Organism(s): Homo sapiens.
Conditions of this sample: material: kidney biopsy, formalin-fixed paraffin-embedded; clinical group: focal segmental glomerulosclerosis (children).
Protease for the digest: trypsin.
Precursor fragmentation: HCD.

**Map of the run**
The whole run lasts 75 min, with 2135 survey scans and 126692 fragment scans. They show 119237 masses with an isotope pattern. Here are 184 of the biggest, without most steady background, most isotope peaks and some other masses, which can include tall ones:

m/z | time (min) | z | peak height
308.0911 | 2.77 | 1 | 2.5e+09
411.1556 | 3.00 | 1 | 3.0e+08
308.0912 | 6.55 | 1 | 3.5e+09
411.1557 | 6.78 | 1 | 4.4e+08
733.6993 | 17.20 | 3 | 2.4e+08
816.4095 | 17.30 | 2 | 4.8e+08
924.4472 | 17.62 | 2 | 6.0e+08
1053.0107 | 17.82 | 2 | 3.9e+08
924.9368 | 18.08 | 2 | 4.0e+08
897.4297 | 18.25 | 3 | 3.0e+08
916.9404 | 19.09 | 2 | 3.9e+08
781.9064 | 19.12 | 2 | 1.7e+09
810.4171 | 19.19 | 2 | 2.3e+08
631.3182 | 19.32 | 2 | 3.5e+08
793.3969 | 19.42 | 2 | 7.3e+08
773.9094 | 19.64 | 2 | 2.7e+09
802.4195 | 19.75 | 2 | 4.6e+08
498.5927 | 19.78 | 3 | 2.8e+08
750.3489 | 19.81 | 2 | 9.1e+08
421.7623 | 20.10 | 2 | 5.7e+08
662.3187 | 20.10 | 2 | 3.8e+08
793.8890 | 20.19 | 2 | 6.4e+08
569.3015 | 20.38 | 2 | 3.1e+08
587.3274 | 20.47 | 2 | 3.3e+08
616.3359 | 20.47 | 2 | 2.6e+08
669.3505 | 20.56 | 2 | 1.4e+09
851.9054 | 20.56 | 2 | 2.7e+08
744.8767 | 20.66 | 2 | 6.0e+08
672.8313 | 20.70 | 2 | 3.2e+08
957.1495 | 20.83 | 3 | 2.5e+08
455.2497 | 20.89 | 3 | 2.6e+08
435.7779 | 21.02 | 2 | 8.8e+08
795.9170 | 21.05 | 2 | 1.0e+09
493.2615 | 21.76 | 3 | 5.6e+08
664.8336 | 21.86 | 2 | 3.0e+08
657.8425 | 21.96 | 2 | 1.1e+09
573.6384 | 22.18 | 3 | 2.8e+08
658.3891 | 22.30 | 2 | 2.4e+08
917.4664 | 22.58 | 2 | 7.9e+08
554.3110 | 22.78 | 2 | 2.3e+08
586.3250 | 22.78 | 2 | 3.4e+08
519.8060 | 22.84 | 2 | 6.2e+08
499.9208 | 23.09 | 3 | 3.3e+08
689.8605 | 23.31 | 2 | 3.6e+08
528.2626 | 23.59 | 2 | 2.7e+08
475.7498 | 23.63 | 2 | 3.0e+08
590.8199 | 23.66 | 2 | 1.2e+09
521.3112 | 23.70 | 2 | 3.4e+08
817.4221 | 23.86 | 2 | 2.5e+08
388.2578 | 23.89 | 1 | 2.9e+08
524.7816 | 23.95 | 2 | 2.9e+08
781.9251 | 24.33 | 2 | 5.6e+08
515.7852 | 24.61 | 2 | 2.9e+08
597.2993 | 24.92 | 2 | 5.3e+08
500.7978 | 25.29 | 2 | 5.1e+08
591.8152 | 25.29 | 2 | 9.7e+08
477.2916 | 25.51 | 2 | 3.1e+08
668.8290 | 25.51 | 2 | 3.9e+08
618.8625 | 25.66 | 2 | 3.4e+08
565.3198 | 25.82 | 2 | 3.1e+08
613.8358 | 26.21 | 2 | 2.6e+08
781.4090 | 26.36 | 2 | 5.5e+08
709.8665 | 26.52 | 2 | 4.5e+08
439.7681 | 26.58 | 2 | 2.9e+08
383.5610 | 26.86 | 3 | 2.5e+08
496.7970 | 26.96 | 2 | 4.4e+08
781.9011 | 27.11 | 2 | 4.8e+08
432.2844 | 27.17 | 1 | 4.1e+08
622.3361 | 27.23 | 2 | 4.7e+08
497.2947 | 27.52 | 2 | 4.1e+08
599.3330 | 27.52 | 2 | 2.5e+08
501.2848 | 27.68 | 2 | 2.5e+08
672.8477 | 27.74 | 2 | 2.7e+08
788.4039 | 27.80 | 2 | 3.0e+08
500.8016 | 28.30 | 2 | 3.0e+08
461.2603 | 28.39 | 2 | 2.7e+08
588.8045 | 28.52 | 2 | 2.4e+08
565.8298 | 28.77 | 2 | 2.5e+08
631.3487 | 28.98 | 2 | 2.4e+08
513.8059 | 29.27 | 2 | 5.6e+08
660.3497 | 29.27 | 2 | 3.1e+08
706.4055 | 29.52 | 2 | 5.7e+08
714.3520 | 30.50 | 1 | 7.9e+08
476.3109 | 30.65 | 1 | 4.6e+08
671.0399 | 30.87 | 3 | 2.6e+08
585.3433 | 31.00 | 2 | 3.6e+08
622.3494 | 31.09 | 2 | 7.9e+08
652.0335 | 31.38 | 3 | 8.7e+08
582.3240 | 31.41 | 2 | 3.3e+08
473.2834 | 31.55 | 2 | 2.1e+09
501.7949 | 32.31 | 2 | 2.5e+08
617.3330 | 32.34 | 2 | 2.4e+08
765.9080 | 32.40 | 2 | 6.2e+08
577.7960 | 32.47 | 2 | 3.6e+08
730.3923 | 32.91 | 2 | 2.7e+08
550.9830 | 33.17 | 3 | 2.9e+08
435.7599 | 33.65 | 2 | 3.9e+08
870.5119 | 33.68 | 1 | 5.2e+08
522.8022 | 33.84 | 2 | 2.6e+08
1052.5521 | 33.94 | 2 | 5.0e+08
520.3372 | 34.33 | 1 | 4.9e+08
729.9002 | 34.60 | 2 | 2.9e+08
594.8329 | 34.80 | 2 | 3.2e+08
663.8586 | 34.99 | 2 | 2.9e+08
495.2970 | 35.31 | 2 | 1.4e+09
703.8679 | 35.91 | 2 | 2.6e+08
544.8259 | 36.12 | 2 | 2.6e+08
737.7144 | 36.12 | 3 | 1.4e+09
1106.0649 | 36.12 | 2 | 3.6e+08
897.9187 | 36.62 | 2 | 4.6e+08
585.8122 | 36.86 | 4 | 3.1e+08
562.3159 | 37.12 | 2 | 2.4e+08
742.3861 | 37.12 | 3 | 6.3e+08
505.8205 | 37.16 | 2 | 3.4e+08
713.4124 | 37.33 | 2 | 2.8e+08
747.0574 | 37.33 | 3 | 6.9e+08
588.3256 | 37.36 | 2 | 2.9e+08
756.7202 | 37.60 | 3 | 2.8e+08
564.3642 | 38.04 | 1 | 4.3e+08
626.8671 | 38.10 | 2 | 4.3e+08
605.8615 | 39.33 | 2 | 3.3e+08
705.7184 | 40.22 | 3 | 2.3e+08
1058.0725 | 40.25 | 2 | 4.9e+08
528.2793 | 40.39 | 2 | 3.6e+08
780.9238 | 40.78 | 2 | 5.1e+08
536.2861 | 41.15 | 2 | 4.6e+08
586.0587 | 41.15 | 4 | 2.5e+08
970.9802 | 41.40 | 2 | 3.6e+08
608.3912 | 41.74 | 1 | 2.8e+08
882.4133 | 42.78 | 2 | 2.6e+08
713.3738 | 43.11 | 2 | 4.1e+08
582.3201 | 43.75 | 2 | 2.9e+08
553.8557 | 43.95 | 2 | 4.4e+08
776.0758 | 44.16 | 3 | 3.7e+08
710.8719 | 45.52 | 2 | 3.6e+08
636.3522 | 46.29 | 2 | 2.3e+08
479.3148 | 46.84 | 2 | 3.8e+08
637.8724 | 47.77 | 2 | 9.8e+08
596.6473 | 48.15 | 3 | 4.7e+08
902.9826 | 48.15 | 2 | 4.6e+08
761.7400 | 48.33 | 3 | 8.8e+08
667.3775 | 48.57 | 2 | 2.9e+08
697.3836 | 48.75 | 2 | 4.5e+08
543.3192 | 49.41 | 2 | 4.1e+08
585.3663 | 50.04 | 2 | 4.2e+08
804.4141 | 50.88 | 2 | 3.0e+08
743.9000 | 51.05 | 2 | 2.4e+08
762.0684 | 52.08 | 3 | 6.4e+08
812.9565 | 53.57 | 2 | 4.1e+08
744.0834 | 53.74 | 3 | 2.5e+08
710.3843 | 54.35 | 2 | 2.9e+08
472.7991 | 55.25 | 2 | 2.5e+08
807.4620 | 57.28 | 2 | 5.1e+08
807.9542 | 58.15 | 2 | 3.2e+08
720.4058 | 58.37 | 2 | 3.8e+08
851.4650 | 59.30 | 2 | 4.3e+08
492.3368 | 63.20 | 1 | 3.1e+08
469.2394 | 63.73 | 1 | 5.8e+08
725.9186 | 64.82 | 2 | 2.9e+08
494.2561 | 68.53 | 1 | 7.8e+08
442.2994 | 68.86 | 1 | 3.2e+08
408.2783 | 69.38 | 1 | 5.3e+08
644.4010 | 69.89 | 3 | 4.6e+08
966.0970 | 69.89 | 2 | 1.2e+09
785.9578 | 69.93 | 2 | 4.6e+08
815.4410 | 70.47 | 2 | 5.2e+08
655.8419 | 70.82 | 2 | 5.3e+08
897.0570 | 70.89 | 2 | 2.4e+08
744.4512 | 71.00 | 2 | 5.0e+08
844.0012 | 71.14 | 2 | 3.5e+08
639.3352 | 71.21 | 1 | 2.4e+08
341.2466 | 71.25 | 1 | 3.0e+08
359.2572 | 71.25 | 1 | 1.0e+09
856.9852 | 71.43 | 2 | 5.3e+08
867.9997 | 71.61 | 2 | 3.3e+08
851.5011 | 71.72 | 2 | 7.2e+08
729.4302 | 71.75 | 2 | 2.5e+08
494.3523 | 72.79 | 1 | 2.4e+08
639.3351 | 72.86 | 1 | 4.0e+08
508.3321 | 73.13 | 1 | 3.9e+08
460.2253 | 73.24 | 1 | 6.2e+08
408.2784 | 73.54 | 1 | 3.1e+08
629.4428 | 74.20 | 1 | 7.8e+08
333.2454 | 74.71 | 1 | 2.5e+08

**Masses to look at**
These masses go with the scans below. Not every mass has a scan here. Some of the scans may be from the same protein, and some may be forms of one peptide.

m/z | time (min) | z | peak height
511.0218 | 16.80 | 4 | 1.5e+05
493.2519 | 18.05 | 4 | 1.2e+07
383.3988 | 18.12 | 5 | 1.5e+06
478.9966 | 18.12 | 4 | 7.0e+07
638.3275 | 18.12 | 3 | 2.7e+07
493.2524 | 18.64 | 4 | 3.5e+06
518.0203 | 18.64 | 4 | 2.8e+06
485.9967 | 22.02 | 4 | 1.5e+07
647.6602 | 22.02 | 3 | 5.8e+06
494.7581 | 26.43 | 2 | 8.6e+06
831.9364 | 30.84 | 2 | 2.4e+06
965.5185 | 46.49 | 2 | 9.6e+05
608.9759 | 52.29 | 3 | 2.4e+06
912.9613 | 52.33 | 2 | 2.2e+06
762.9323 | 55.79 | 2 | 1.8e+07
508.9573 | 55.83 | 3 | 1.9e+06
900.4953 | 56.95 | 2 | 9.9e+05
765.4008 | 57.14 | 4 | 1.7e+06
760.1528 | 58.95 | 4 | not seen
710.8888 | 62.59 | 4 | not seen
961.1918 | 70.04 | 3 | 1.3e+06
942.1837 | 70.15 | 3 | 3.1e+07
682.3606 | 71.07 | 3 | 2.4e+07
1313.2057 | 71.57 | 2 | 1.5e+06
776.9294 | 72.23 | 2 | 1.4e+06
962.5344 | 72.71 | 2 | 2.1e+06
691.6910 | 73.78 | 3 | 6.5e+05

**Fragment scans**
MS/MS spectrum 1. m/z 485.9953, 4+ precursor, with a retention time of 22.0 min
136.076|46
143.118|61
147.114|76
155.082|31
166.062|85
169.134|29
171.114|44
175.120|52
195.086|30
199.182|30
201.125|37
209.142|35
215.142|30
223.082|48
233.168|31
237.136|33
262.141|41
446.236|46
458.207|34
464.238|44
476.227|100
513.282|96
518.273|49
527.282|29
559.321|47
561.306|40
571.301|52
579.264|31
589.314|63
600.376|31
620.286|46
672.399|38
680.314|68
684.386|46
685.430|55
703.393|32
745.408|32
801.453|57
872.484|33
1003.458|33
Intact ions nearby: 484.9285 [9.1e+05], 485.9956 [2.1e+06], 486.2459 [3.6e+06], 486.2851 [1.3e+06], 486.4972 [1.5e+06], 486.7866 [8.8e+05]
Proposed peptide: (+27.99)-HGPVGLLHVDAHTDTTDK
Confidence: strong
Peak labels:
143.118: internal GL-CO
147.114: y1
155.082: internal GP
166.062: b1
171.114: internal GL
195.086: a2
209.142: internal HV-CO
223.082: b2
237.136: internal HV
262.141: y2
464.238: y4
476.227: b5
518.273: b10-H2O^2
527.282: b10^2
571.301: b6-H2O
579.264: y5
589.314: b6
620.286: y11^2
680.314: y6
684.386: b7-H2O

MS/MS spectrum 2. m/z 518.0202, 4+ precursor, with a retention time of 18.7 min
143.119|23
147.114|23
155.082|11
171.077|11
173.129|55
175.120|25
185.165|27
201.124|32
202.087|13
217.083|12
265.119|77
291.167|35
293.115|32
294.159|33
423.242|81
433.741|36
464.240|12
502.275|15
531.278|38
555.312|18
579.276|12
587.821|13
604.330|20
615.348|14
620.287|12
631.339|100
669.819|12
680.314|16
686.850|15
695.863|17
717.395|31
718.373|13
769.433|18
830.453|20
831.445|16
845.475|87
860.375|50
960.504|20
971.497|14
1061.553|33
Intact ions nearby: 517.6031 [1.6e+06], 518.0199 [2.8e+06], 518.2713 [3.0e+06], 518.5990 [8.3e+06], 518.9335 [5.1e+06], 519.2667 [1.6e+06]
Proposed peptide: K(+27.99)HGPVGLLHVDAHTDTTDK
Confidence: very weak
Lower-ranked matches: (+27.99)-KHGPVGLLHVDAHTDTTDK (very weak)
The doubt is over which residue is modified.
Peak labels, assuming the first:
147.114: y1
294.159: b2
464.240: y4
579.276: y5
604.330: b6
620.287: y11^2
680.314: y6

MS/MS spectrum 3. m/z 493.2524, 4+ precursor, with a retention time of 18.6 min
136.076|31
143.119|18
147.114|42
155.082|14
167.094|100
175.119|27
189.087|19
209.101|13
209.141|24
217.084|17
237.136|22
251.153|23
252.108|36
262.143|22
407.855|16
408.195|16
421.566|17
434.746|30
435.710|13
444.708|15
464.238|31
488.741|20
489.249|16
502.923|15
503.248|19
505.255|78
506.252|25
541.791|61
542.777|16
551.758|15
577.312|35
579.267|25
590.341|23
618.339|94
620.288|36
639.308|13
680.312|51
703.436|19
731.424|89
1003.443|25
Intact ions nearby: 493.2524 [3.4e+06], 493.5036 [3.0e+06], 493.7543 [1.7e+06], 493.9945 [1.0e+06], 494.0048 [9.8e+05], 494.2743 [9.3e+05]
Proposed peptide: H(+57.02)GPVGLLHVDAHTDTTDK
Confidence: weak
Lower-ranked matches: (+57.02)-HGPVGLLHVDAHTDTTDK (very weak)
The doubt is over which residue is modified.
Peak labels, assuming the first:
147.114: y1
155.082: internal GP
167.094: a1
189.087: internal TD-CO
209.141: internal HV-CO
217.084: internal TD
237.136: internal HV
251.153: internal LH
252.108: b2
262.143: y2
434.746: b8^2
444.708: y8^2
464.238: y4
489.249: y13^3
502.923: b14^3
505.255: b5
541.791: b10^2
551.758: y10^2
577.312: b11^2
579.267: y5
590.341: a6
618.339: b6
620.288: y11^2
680.312: y6
731.424: b7
1003.443: y9

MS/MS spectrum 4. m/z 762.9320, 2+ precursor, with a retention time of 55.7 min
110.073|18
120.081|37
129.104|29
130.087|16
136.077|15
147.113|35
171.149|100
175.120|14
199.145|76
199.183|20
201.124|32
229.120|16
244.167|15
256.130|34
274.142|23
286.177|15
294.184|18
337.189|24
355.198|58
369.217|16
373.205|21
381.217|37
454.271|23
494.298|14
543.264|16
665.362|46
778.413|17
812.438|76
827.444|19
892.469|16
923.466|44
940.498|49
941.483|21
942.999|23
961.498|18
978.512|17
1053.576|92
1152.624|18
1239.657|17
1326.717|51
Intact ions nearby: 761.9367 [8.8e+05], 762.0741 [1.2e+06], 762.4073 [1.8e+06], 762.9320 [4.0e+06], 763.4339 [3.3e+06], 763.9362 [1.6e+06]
Proposed peptide: VVSSVLQFGNISFK
Confidence: very strong
Peak labels:
120.081: imm(F)
129.104: y1-H2O
130.087: y1-NH3
147.113: y1
171.149: a2
199.145: b2
201.124: internal IS
256.130: internal VSS-H2O
274.142: internal VSS
286.177: b3
294.184: y2
355.198: b4-H2O
373.205: b4
381.217: y3
454.271: b5-H2O
494.298: y4
665.362: y6
812.438: y7
923.466: y8-NH3
940.498: y8
1053.576: y9
1152.624: y10
1239.657: y11
1326.717: y12

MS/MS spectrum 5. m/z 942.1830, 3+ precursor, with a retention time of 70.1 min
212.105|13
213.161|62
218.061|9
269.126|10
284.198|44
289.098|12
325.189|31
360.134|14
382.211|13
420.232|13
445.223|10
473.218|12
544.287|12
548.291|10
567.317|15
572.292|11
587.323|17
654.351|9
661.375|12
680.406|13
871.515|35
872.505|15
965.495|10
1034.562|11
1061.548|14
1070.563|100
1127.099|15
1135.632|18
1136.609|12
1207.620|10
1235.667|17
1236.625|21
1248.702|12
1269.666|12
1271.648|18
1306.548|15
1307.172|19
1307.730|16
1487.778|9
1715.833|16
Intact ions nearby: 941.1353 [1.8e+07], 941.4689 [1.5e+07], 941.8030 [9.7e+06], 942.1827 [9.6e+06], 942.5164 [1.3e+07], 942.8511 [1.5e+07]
Proposed peptide: IVAAGC(+57.02)IPLTLGGDHTITYPILQAMAK
Confidence: very strong
Peak labels:
213.161: b2
218.061: internal GC(+57.02)
284.198: b3
289.098: internal AGC(+57.02)
360.134: internal AAGC(+57.02)
420.232: y4
548.291: y5
572.292: b6
661.375: y6
871.515: y8
965.495: y18^2
1034.562: y9
1070.563: y20^2
1127.099: y21^2
1135.632: y10
1235.667: y23^2
1248.702: y11

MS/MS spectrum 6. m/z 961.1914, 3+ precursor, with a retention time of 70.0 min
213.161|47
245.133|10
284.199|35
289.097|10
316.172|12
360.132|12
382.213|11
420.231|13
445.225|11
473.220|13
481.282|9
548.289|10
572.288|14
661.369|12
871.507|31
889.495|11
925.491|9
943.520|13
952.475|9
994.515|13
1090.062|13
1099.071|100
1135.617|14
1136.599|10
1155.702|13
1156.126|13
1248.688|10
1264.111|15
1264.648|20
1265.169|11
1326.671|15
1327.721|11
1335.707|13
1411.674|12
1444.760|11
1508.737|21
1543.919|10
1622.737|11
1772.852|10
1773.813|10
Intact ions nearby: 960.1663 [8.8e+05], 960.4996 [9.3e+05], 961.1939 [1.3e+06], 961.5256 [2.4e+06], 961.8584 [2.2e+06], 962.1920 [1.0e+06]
Proposed peptide: IVAAGC(+57.02)IPLTLGGDH(+57.02)TITYPILQAMAK
Confidence: very weak
Peak labels:
213.161: b2
284.199: b3
289.097: internal AGC(+57.02)
360.132: internal AAGC(+57.02)
420.231: y4
548.289: y5
572.288: b6
661.369: y6
871.507: y8
1090.062: y20-H2O^2
1099.071: y20^2
1135.617: y10
1248.688: y11
1326.671: y25-NH3^2

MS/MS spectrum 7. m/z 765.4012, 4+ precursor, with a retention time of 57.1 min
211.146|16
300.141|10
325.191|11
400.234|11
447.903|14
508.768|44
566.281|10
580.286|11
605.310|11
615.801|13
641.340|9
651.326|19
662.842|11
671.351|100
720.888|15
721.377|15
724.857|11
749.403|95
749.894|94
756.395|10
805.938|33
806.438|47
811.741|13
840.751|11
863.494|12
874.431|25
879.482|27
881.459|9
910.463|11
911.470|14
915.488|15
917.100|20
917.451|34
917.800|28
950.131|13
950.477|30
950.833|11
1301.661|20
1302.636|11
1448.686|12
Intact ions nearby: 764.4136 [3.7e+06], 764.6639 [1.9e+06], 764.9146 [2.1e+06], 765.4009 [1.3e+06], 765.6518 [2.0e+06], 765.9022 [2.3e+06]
Proposed peptide: LPVQTSPEGLDAAFIGVPLDTGTSNRPGAR with a sodium ion in place of a proton (+21.982 Da) (unlocalised)
Confidence: weak
Peak labels:
211.146: b2
325.191: internal PVQ
400.234: y4
447.903: y13^3
508.768: y10^2
566.281: y11^2
662.842: y13-NH3^2
671.351: y13^2
720.888: y14^2
749.403: y15^2
805.938: y16^2
806.438: y16^2 13C
811.741: y24^3
840.751: y25^3
874.431: y26^3
879.482: y17^2
915.488: y9
950.131: y28^3
1301.661: b13
1302.636: y26-NH3^2
1448.686: b14

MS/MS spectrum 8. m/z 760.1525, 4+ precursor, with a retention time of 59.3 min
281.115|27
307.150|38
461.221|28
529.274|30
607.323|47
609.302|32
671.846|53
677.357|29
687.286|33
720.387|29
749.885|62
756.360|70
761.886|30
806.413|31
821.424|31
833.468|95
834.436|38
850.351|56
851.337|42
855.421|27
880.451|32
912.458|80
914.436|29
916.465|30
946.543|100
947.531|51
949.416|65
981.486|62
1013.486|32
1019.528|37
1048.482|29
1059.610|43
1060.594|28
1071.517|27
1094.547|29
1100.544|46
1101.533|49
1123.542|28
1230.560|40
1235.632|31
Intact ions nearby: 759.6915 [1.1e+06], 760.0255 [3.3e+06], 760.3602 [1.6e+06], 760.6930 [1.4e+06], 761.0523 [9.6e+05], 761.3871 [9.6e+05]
Proposed peptide: LPVQTSPEGLDAAFIGVPLDTGTSN(+0.98)RPGAR
Confidence: weak
Peak labels:
671.846: y13^2
749.885: y15^2
806.413: y16^2
834.436: b8-H2O
916.465: y9

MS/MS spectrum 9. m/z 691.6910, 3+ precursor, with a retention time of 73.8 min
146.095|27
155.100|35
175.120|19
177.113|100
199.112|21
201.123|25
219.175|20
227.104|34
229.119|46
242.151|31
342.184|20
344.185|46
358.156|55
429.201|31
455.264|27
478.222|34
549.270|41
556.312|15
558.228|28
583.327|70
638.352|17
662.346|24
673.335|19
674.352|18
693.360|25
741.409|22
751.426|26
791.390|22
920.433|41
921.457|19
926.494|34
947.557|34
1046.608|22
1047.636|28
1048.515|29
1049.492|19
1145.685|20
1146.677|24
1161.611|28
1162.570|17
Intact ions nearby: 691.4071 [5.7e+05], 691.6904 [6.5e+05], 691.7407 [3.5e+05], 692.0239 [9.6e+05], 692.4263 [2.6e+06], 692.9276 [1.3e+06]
Proposed peptide: (+27.99)-SLEAEILQLQEELASSER
Confidence: strong
Peak labels:
175.120: y1
201.123: a2
229.119: b2
358.156: b3
429.201: b4
478.222: y4
549.270: y5
662.346: y6
693.360: y12-NH3^2
791.390: y7
920.433: y8

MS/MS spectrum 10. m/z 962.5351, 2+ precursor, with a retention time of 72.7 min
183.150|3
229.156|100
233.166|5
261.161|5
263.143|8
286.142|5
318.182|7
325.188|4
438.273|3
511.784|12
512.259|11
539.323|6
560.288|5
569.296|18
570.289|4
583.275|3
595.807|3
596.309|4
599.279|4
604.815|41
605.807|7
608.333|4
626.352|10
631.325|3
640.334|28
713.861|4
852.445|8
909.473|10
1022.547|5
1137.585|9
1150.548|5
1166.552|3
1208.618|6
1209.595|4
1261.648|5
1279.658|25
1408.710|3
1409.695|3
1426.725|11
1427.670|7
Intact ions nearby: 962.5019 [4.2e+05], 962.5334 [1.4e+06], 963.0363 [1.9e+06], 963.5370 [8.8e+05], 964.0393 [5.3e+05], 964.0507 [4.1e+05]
Proposed peptide: LPVQTSPEGLDAAFIGVPL
Confidence: very strong
Peak labels:
183.150: a2
229.156: y2
233.166: internal FI-CO
261.161: internal FI
286.142: internal TSP
318.182: internal FIG
325.188: internal PVQ
438.273: b4
539.323: b5
583.275: internal PEGLDA
626.352: b6
852.445: b8
909.473: b9
1022.547: b10
1137.585: b11
1208.618: b12
1261.648: b13-H2O
1279.658: b13
1408.710: b14-H2O
1409.695: b14-NH3
1426.725: b14

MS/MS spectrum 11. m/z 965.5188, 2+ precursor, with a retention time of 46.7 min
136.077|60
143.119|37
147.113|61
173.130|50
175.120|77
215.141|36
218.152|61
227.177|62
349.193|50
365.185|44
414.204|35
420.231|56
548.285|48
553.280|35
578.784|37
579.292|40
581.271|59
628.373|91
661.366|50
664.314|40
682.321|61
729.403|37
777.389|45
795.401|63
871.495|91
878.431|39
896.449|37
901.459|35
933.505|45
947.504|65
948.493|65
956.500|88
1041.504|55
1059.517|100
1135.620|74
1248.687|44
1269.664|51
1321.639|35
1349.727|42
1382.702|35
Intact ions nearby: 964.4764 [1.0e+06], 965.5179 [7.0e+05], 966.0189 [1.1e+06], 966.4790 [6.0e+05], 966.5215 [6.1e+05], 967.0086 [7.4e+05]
Against scan 5, the neutral mass is about 894.50 Da lighter. Recurring here: scan 5's y4, y5, y6, y8, y10 and y11.
Proposed peptide: TLGGDHTITYPILQAMAK
Confidence: very strong
Peak labels:
136.077: imm(Y)
147.113: y1
215.141: b2
218.152: y2
227.177: internal IL
349.193: y3
420.231: y4
548.285: y5
578.784: b11^2
581.271: b6
661.366: y6
664.314: b7-H2O
682.321: b7
777.389: b8-H2O
795.401: b8
871.495: y8
878.431: b9-H2O
896.449: b9
956.500: prec-H2O^2
1041.504: b10-H2O
1059.517: b10
1135.620: y10
1248.687: y11
1269.664: b12
1349.727: y12

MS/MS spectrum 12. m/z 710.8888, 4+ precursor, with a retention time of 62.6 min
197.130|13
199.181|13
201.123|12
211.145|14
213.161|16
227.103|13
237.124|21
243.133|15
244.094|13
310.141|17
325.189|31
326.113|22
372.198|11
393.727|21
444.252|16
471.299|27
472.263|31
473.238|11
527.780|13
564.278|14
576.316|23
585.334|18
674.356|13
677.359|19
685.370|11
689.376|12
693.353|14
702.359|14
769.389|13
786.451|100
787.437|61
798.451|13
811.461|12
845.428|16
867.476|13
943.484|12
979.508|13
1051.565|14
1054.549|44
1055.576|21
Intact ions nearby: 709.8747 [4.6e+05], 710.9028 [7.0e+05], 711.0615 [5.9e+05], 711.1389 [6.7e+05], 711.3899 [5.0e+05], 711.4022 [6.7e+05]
Against scan 5, the neutral mass is about 16.00 Da heavier. Shared peaks include scan 5's b2. Shifted by that mass: that scan's y5 to 564.278, y6 to 677.359.
Proposed peptide: IVAAGC(+57.02)IPLTLGGDHTITYPILQAM(+15.99)AK
Confidence: weak
Peak labels:
201.123: y2-NH3
213.161: b2
444.252: y8^2
564.278: y5
576.316: y10^2
677.359: y6
685.370: b7

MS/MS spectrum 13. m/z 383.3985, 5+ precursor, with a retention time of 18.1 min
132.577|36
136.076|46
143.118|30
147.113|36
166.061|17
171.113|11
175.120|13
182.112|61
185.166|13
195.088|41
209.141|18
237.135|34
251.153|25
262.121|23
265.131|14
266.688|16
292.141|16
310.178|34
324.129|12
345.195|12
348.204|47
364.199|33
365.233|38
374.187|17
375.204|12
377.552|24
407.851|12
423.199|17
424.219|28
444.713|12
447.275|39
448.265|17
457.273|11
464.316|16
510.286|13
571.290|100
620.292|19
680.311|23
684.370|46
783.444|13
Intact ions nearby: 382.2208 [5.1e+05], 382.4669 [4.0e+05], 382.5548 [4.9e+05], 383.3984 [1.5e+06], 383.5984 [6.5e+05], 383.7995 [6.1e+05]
Relative to scan 1, the neutral mass is about 28.00 Da lighter. The peaks in common include that scan's y1, y6 and y11^2. Shifted by that mass: that scan's b2 to 195.088.
Proposed peptide: HGPVGLLHVDAHTDTTDK
Confidence: strong
Peak labels:
147.113: y1
195.088: b2
292.141: b3
444.713: y8^2
620.292: y11^2
680.311: y6

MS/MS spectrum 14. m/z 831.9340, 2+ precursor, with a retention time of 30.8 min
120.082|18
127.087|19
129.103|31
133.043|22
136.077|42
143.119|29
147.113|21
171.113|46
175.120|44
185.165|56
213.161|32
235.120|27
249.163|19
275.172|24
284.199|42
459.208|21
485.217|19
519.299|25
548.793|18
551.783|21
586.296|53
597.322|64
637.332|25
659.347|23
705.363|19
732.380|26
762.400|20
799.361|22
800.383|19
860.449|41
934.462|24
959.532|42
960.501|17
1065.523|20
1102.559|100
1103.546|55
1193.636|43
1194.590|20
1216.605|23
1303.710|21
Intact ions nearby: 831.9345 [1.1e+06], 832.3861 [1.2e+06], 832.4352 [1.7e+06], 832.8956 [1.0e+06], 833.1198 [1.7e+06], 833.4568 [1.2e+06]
Proposed peptide: none found

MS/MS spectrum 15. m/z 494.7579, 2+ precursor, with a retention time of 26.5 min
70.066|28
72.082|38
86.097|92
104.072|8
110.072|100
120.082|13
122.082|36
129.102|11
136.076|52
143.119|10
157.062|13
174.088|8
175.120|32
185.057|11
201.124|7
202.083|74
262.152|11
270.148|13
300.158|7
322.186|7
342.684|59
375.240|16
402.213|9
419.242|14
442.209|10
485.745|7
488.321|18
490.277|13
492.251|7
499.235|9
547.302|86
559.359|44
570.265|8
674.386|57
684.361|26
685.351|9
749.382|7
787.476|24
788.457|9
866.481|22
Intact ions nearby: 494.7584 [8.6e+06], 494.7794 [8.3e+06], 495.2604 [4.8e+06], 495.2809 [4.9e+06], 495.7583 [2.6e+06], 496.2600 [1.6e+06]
Proposed peptide: (+27.99)-LYHGAPFR
Confidence: strong
Peak labels:
70.066: imm(P)
86.097: imm(L/I)
110.072: imm(H)
120.082: imm(F)
136.076: imm(Y)
175.120: y1
322.186: y2
342.684: y6^2
402.213: y3-NH3
419.242: y3
442.209: b3
485.745: prec-H2O^2
490.277: y4
499.235: b4
547.302: y5
570.265: b5
684.361: y6

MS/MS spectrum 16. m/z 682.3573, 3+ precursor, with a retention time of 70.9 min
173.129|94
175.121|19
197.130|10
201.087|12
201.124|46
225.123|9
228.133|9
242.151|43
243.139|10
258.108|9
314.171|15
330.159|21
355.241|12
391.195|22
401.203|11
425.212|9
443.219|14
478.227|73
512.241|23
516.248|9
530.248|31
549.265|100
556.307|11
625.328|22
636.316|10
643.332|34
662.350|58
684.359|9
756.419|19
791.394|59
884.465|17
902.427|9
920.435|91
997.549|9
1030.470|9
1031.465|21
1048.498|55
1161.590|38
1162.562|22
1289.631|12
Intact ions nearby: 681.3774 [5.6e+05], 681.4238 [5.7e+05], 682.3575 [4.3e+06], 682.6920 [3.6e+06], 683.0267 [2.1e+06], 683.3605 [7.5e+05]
Against scan 9, this peptide measures about 28.00 Da lighter. The peaks in common include scan 9's y1, y4, y5, y6, y7 and y8. Moved by the same mass: scan 9's b2 to 201.124, b4 to 401.203.
Proposed peptide: SLEAEILQLQEELASSER
Confidence: very strong
Peak labels:
173.129: a2
175.121: y1
201.087: internal EA
201.124: b2
242.151: internal LQ
258.108: internal QE
314.171: internal LEA
391.195: y3
401.203: b4
443.219: internal LEAE
478.227: y4
512.241: b5-H2O
530.248: b5
549.265: y5
625.328: b6-H2O
636.316: y11-H2O^2
643.332: b6
662.350: y6
756.419: b7
791.394: y7
884.465: b8
902.427: y8-H2O
920.435: y8
997.549: b9
1030.470: y9-H2O
1031.465: y9-NH3
1048.498: y9
1161.590: y10
1289.631: y11

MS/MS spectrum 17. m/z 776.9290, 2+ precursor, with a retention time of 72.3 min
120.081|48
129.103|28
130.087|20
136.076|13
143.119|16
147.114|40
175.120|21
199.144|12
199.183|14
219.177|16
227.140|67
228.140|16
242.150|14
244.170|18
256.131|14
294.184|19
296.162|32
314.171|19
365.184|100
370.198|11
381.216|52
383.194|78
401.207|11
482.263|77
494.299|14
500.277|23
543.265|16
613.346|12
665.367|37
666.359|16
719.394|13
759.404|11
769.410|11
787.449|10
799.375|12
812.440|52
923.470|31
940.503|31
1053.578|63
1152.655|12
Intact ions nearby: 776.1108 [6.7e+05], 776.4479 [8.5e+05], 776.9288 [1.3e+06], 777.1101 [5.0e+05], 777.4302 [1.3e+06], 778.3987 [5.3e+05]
Against scan 4, the neutral mass is about 27.99 Da heavier. Recurring here: scan 4's y1, y2, y3, y4, y6, y7, y8 and y9. Moved by the same mass: that scan's b2 to 227.140, b3 to 314.171, b4 to 401.207.
Proposed peptide: (+27.99)-VVSSVLQFGNISFK
Confidence: strong
Peak labels:
120.081: imm(F)
129.103: y1-H2O
130.087: y1-NH3
147.114: y1
199.144: a2
227.140: b2
242.150: internal LQ
294.184: y2
296.162: b3-H2O
314.171: b3
381.216: y3
383.194: b4-H2O
401.207: b4
482.263: b5-H2O
494.299: y4
500.277: b5
613.346: b6
665.367: y6
812.440: y7
923.470: y8-NH3
940.503: y8
1053.578: y9
1152.655: y10

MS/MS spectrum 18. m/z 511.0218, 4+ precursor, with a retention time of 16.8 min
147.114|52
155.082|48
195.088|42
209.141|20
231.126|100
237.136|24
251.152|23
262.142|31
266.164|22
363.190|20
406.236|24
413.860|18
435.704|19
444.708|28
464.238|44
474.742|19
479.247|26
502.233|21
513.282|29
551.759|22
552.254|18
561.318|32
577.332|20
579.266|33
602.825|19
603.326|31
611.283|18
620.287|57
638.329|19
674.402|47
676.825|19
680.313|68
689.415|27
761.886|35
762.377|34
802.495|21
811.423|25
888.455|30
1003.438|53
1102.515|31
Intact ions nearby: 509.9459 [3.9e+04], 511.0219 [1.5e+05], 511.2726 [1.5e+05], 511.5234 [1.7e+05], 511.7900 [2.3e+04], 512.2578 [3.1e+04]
Against scan 13, the neutral mass is about 128.10 Da heavier. Shared peaks include that scan's y1, y6, y8^2 and y11^2.
Proposed peptide: KHGPVGLLHVDAHTDTTDK
Confidence: very strong
Peak labels:
147.114: y1
155.082: internal GP
195.088: internal HG
209.141: internal HV-CO
237.136: internal HV
251.152: b5-H2O^2
262.142: y2
266.164: b2
363.190: y3
413.860: y11^3
435.704: y8-H2O^2
444.708: y8^2
464.238: y4
551.759: y10^2
577.332: b11^2
579.266: y5
611.283: y11-H2O^2
620.287: y11^2
638.329: y18^3
676.825: y12^2
680.313: y6
689.415: b7
761.886: y14^2
802.495: b8
811.423: y15^2
888.455: y17^2
1003.438: y9
1102.515: y10

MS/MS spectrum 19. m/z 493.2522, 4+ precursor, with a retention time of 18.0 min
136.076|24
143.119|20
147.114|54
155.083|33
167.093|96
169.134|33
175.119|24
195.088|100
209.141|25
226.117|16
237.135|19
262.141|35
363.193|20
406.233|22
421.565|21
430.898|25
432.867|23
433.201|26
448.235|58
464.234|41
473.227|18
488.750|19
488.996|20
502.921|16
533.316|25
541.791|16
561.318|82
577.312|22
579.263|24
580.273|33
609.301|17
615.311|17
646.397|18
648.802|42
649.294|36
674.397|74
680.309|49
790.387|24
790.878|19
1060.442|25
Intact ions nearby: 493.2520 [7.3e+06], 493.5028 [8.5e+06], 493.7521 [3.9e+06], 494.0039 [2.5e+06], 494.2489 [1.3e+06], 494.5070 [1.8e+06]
Proposed peptide: HGPVGLLHVD(+57.02)AHTDTTDK
Confidence: weak
Lower-ranked matches: HGPVGLLHVDAH(+57.02)TDTTDK (very weak)
The doubt is over which residue is modified.
Peak labels, assuming the first:
147.114: y1
155.083: internal GP
167.093: a2
195.088: b2
209.141: internal HV-CO
237.135: internal HV
262.141: y2
363.193: y3
406.233: b8^2
430.898: b12^3
432.867: y11^3
433.201: y11^3 13C
448.235: b5
464.234: y4
488.750: prec-H2O^4
488.996: prec-NH3^4
502.921: b14^3
541.791: b10^2
561.318: b6
577.312: b11^2
579.263: y5
580.273: y10^2
648.802: y11^2
674.397: b7
680.309: y6
790.387: y14^2
1060.442: y9

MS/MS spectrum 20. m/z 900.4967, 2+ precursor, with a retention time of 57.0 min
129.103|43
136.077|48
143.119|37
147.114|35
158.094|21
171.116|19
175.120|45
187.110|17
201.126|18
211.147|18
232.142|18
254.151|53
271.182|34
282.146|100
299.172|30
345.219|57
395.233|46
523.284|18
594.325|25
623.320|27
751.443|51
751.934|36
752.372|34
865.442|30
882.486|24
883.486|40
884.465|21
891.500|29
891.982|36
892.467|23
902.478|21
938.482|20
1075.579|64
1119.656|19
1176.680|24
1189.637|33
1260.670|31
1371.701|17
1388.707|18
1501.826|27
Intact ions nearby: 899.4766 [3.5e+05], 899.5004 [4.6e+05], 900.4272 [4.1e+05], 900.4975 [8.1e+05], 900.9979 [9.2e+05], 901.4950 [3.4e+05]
Proposed peptide: none found

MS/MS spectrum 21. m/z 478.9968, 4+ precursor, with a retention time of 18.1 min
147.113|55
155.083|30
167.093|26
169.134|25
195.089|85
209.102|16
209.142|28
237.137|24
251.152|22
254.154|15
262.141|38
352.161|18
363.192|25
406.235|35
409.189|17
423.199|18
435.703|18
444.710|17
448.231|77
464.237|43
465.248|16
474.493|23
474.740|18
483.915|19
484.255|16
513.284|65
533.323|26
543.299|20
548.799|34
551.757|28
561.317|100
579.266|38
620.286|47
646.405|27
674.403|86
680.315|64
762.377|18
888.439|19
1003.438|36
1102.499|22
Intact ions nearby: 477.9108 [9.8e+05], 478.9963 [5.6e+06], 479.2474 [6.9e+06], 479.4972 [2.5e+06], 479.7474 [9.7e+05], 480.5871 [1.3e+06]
The same neutral mass as scan 13, in a different charge state and at about the same time. Recurring here: scan 13's b2, y1, y6, y8^2 and y11^2.
Proposed peptide: HGPVGLLHVDAHTDTTDK
Confidence: very strong
Peak labels:
147.113: y1
155.083: internal GP
167.093: a2
195.089: b2
209.102: internal AH
209.142: internal HV-CO
237.137: internal HV
251.152: internal LH
262.141: y2
352.161: internal HVD
363.192: y3
406.235: b8^2
409.189: y7^2
423.199: internal HVDA
435.703: y8-H2O^2
444.710: y8^2
448.231: b5
464.237: y4
465.248: internal LHVD
474.493: prec-H2O^4
474.740: prec-NH3^4
483.915: b14^3
513.284: b10^2
533.323: a6
543.299: b6-H2O
548.799: b11^2
551.757: y10^2
561.317: b6
579.266: y5
620.286: y11^2
646.405: a7
674.403: b7
680.315: y6
1003.438: y9
1102.499: y10

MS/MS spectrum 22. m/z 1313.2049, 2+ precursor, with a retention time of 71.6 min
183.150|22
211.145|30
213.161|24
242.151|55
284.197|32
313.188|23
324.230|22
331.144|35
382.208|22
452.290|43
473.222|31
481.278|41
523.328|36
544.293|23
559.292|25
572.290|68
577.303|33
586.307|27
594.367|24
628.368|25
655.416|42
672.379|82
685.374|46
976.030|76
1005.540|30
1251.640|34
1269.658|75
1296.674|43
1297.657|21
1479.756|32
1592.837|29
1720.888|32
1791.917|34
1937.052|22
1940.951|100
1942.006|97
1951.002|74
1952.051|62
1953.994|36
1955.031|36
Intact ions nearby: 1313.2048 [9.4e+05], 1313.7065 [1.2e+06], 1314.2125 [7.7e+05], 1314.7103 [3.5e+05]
Against scan 5, this peptide measures about 199.13 Da lighter. The peaks in common include scan 5's b2, b3 and b6. Moved by the same mass: scan 5's y8 to 672.379 (y6 here).
Proposed peptide: IVAAGC(+57.02)IPLTLGGDHTITYPILQAM
Confidence: weak
Peak labels:
213.161: b2
242.151: internal VAA
284.197: b3
313.188: internal LQA
324.230: internal IPL
331.144: y3-H2O
452.290: internal PILQ
523.328: internal PILQA
544.293: a6
572.290: b6
672.379: y6
685.374: b7

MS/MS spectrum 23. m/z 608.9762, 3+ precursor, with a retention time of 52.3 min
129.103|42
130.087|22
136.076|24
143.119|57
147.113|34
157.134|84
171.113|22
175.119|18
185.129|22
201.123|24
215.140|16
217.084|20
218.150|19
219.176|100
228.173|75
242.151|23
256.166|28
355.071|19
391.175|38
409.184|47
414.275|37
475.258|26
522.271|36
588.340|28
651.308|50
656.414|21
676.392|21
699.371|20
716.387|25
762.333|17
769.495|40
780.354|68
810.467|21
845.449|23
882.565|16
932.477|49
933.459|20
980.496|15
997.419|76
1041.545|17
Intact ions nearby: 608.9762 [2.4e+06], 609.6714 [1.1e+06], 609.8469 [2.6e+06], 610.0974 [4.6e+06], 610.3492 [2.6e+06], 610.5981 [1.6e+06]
Proposed peptide: (+27.99)-HATALEELSEQLEQAK
Confidence: strong
Peak labels:
129.103: y1-H2O
130.087: y1-NH3
147.113: y1
201.123: y2-NH3
218.150: y2
391.175: b4-H2O
409.184: b4
475.258: y4
522.271: b5
588.340: y5
651.308: b6
699.371: y6-NH3
716.387: y6
762.333: b7-H2O
780.354: b7
845.449: y7
932.477: y8

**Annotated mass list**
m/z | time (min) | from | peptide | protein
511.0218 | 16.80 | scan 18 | KHGPVGLLHVDAHTDTTDK | AGMAT
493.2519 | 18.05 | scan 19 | HGPVGLLHVD(+57.02)AHTDTTDK (only a guess) | AGMAT, if the peptide is right
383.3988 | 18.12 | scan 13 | HGPVGLLHVDAHTDTTDK | AGMAT
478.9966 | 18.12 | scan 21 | HGPVGLLHVDAHTDTTDK | AGMAT
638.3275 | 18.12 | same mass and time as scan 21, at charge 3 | HGPVGLLHVDAHTDTTDK | AGMAT
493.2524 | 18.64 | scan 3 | H(+57.02)GPVGLLHVDAHTDTTDK (only a guess) | AGMAT, if the peptide is right
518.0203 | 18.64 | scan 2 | K(+27.99)HGPVGLLHVDAHTDTTDK (only a guess) | AGMAT, if the peptide is right
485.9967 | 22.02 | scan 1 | (+27.99)-HGPVGLLHVDAHTDTTDK | AGMAT
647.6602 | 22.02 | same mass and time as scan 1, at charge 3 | (+27.99)-HGPVGLLHVDAHTDTTDK | AGMAT
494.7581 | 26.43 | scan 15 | (+27.99)-LYHGAPFR | AGMAT
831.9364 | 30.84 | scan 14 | not assigned | -
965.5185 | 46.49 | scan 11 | TLGGDHTITYPILQAMAK | AGMAT
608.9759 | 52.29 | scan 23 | (+27.99)-HATALEELSEQLEQAK | MYH10
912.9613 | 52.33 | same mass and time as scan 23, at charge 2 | (+27.99)-HATALEELSEQLEQAK | MYH10
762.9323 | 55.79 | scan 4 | VVSSVLQFGNISFK | MYH10
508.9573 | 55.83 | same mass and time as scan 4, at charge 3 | VVSSVLQFGNISFK | MYH10
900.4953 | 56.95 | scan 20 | not assigned | -
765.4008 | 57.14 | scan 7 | LPVQTSPEGLDAAFIGVPLDTGTSNRPGAR + a sodium ion in place of a proton (+21.982 Da) (site open) (only a guess) | AGMAT, if the peptide is right
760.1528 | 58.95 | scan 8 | LPVQTSPEGLDAAFIGVPLDTGTSN(+0.98)RPGAR (uncertain) | AGMAT, if the peptide is right
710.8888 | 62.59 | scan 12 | IVAAGC(+57.02)IPLTLGGDHTITYPILQAM(+15.99)AK (uncertain) | AGMAT, if the peptide is right
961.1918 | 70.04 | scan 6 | IVAAGC(+57.02)IPLTLGGDH(+57.02)TITYPILQAMAK (only a guess) | AGMAT, if the peptide is right
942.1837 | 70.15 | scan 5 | IVAAGC(+57.02)IPLTLGGDHTITYPILQAMAK | AGMAT
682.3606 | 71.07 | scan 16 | SLEAEILQLQEELASSER | MYH10
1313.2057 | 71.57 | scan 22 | IVAAGC(+57.02)IPLTLGGDHTITYPILQAM (uncertain) | AGMAT, if the peptide is right
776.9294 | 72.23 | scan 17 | (+27.99)-VVSSVLQFGNISFK | MYH10
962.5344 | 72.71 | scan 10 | LPVQTSPEGLDAAFIGVPL | AGMAT
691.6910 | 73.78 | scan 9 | (+27.99)-SLEAEILQLQEELASSER | MYH10

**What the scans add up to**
- Scans 1, 5, 10, 11, 13, 15, 18 and 21: 6 peptides of Guanidino acid hydrolase, mitochondrial (AGMAT, Q9BSE5). These scans cover residues 62-80, 148-193 and 199-206 of its 352 residues. Scans 2, 3, 6, 7, 8, 12, 19 and 22 may belong here too.
- Scans 4, 9, 16, 17 and 23: 3 peptides of Myosin-10 (MYH10, P35580). These scans cover residues 349-362, 1201-1216 and 1684-1701 of its 1976 residues.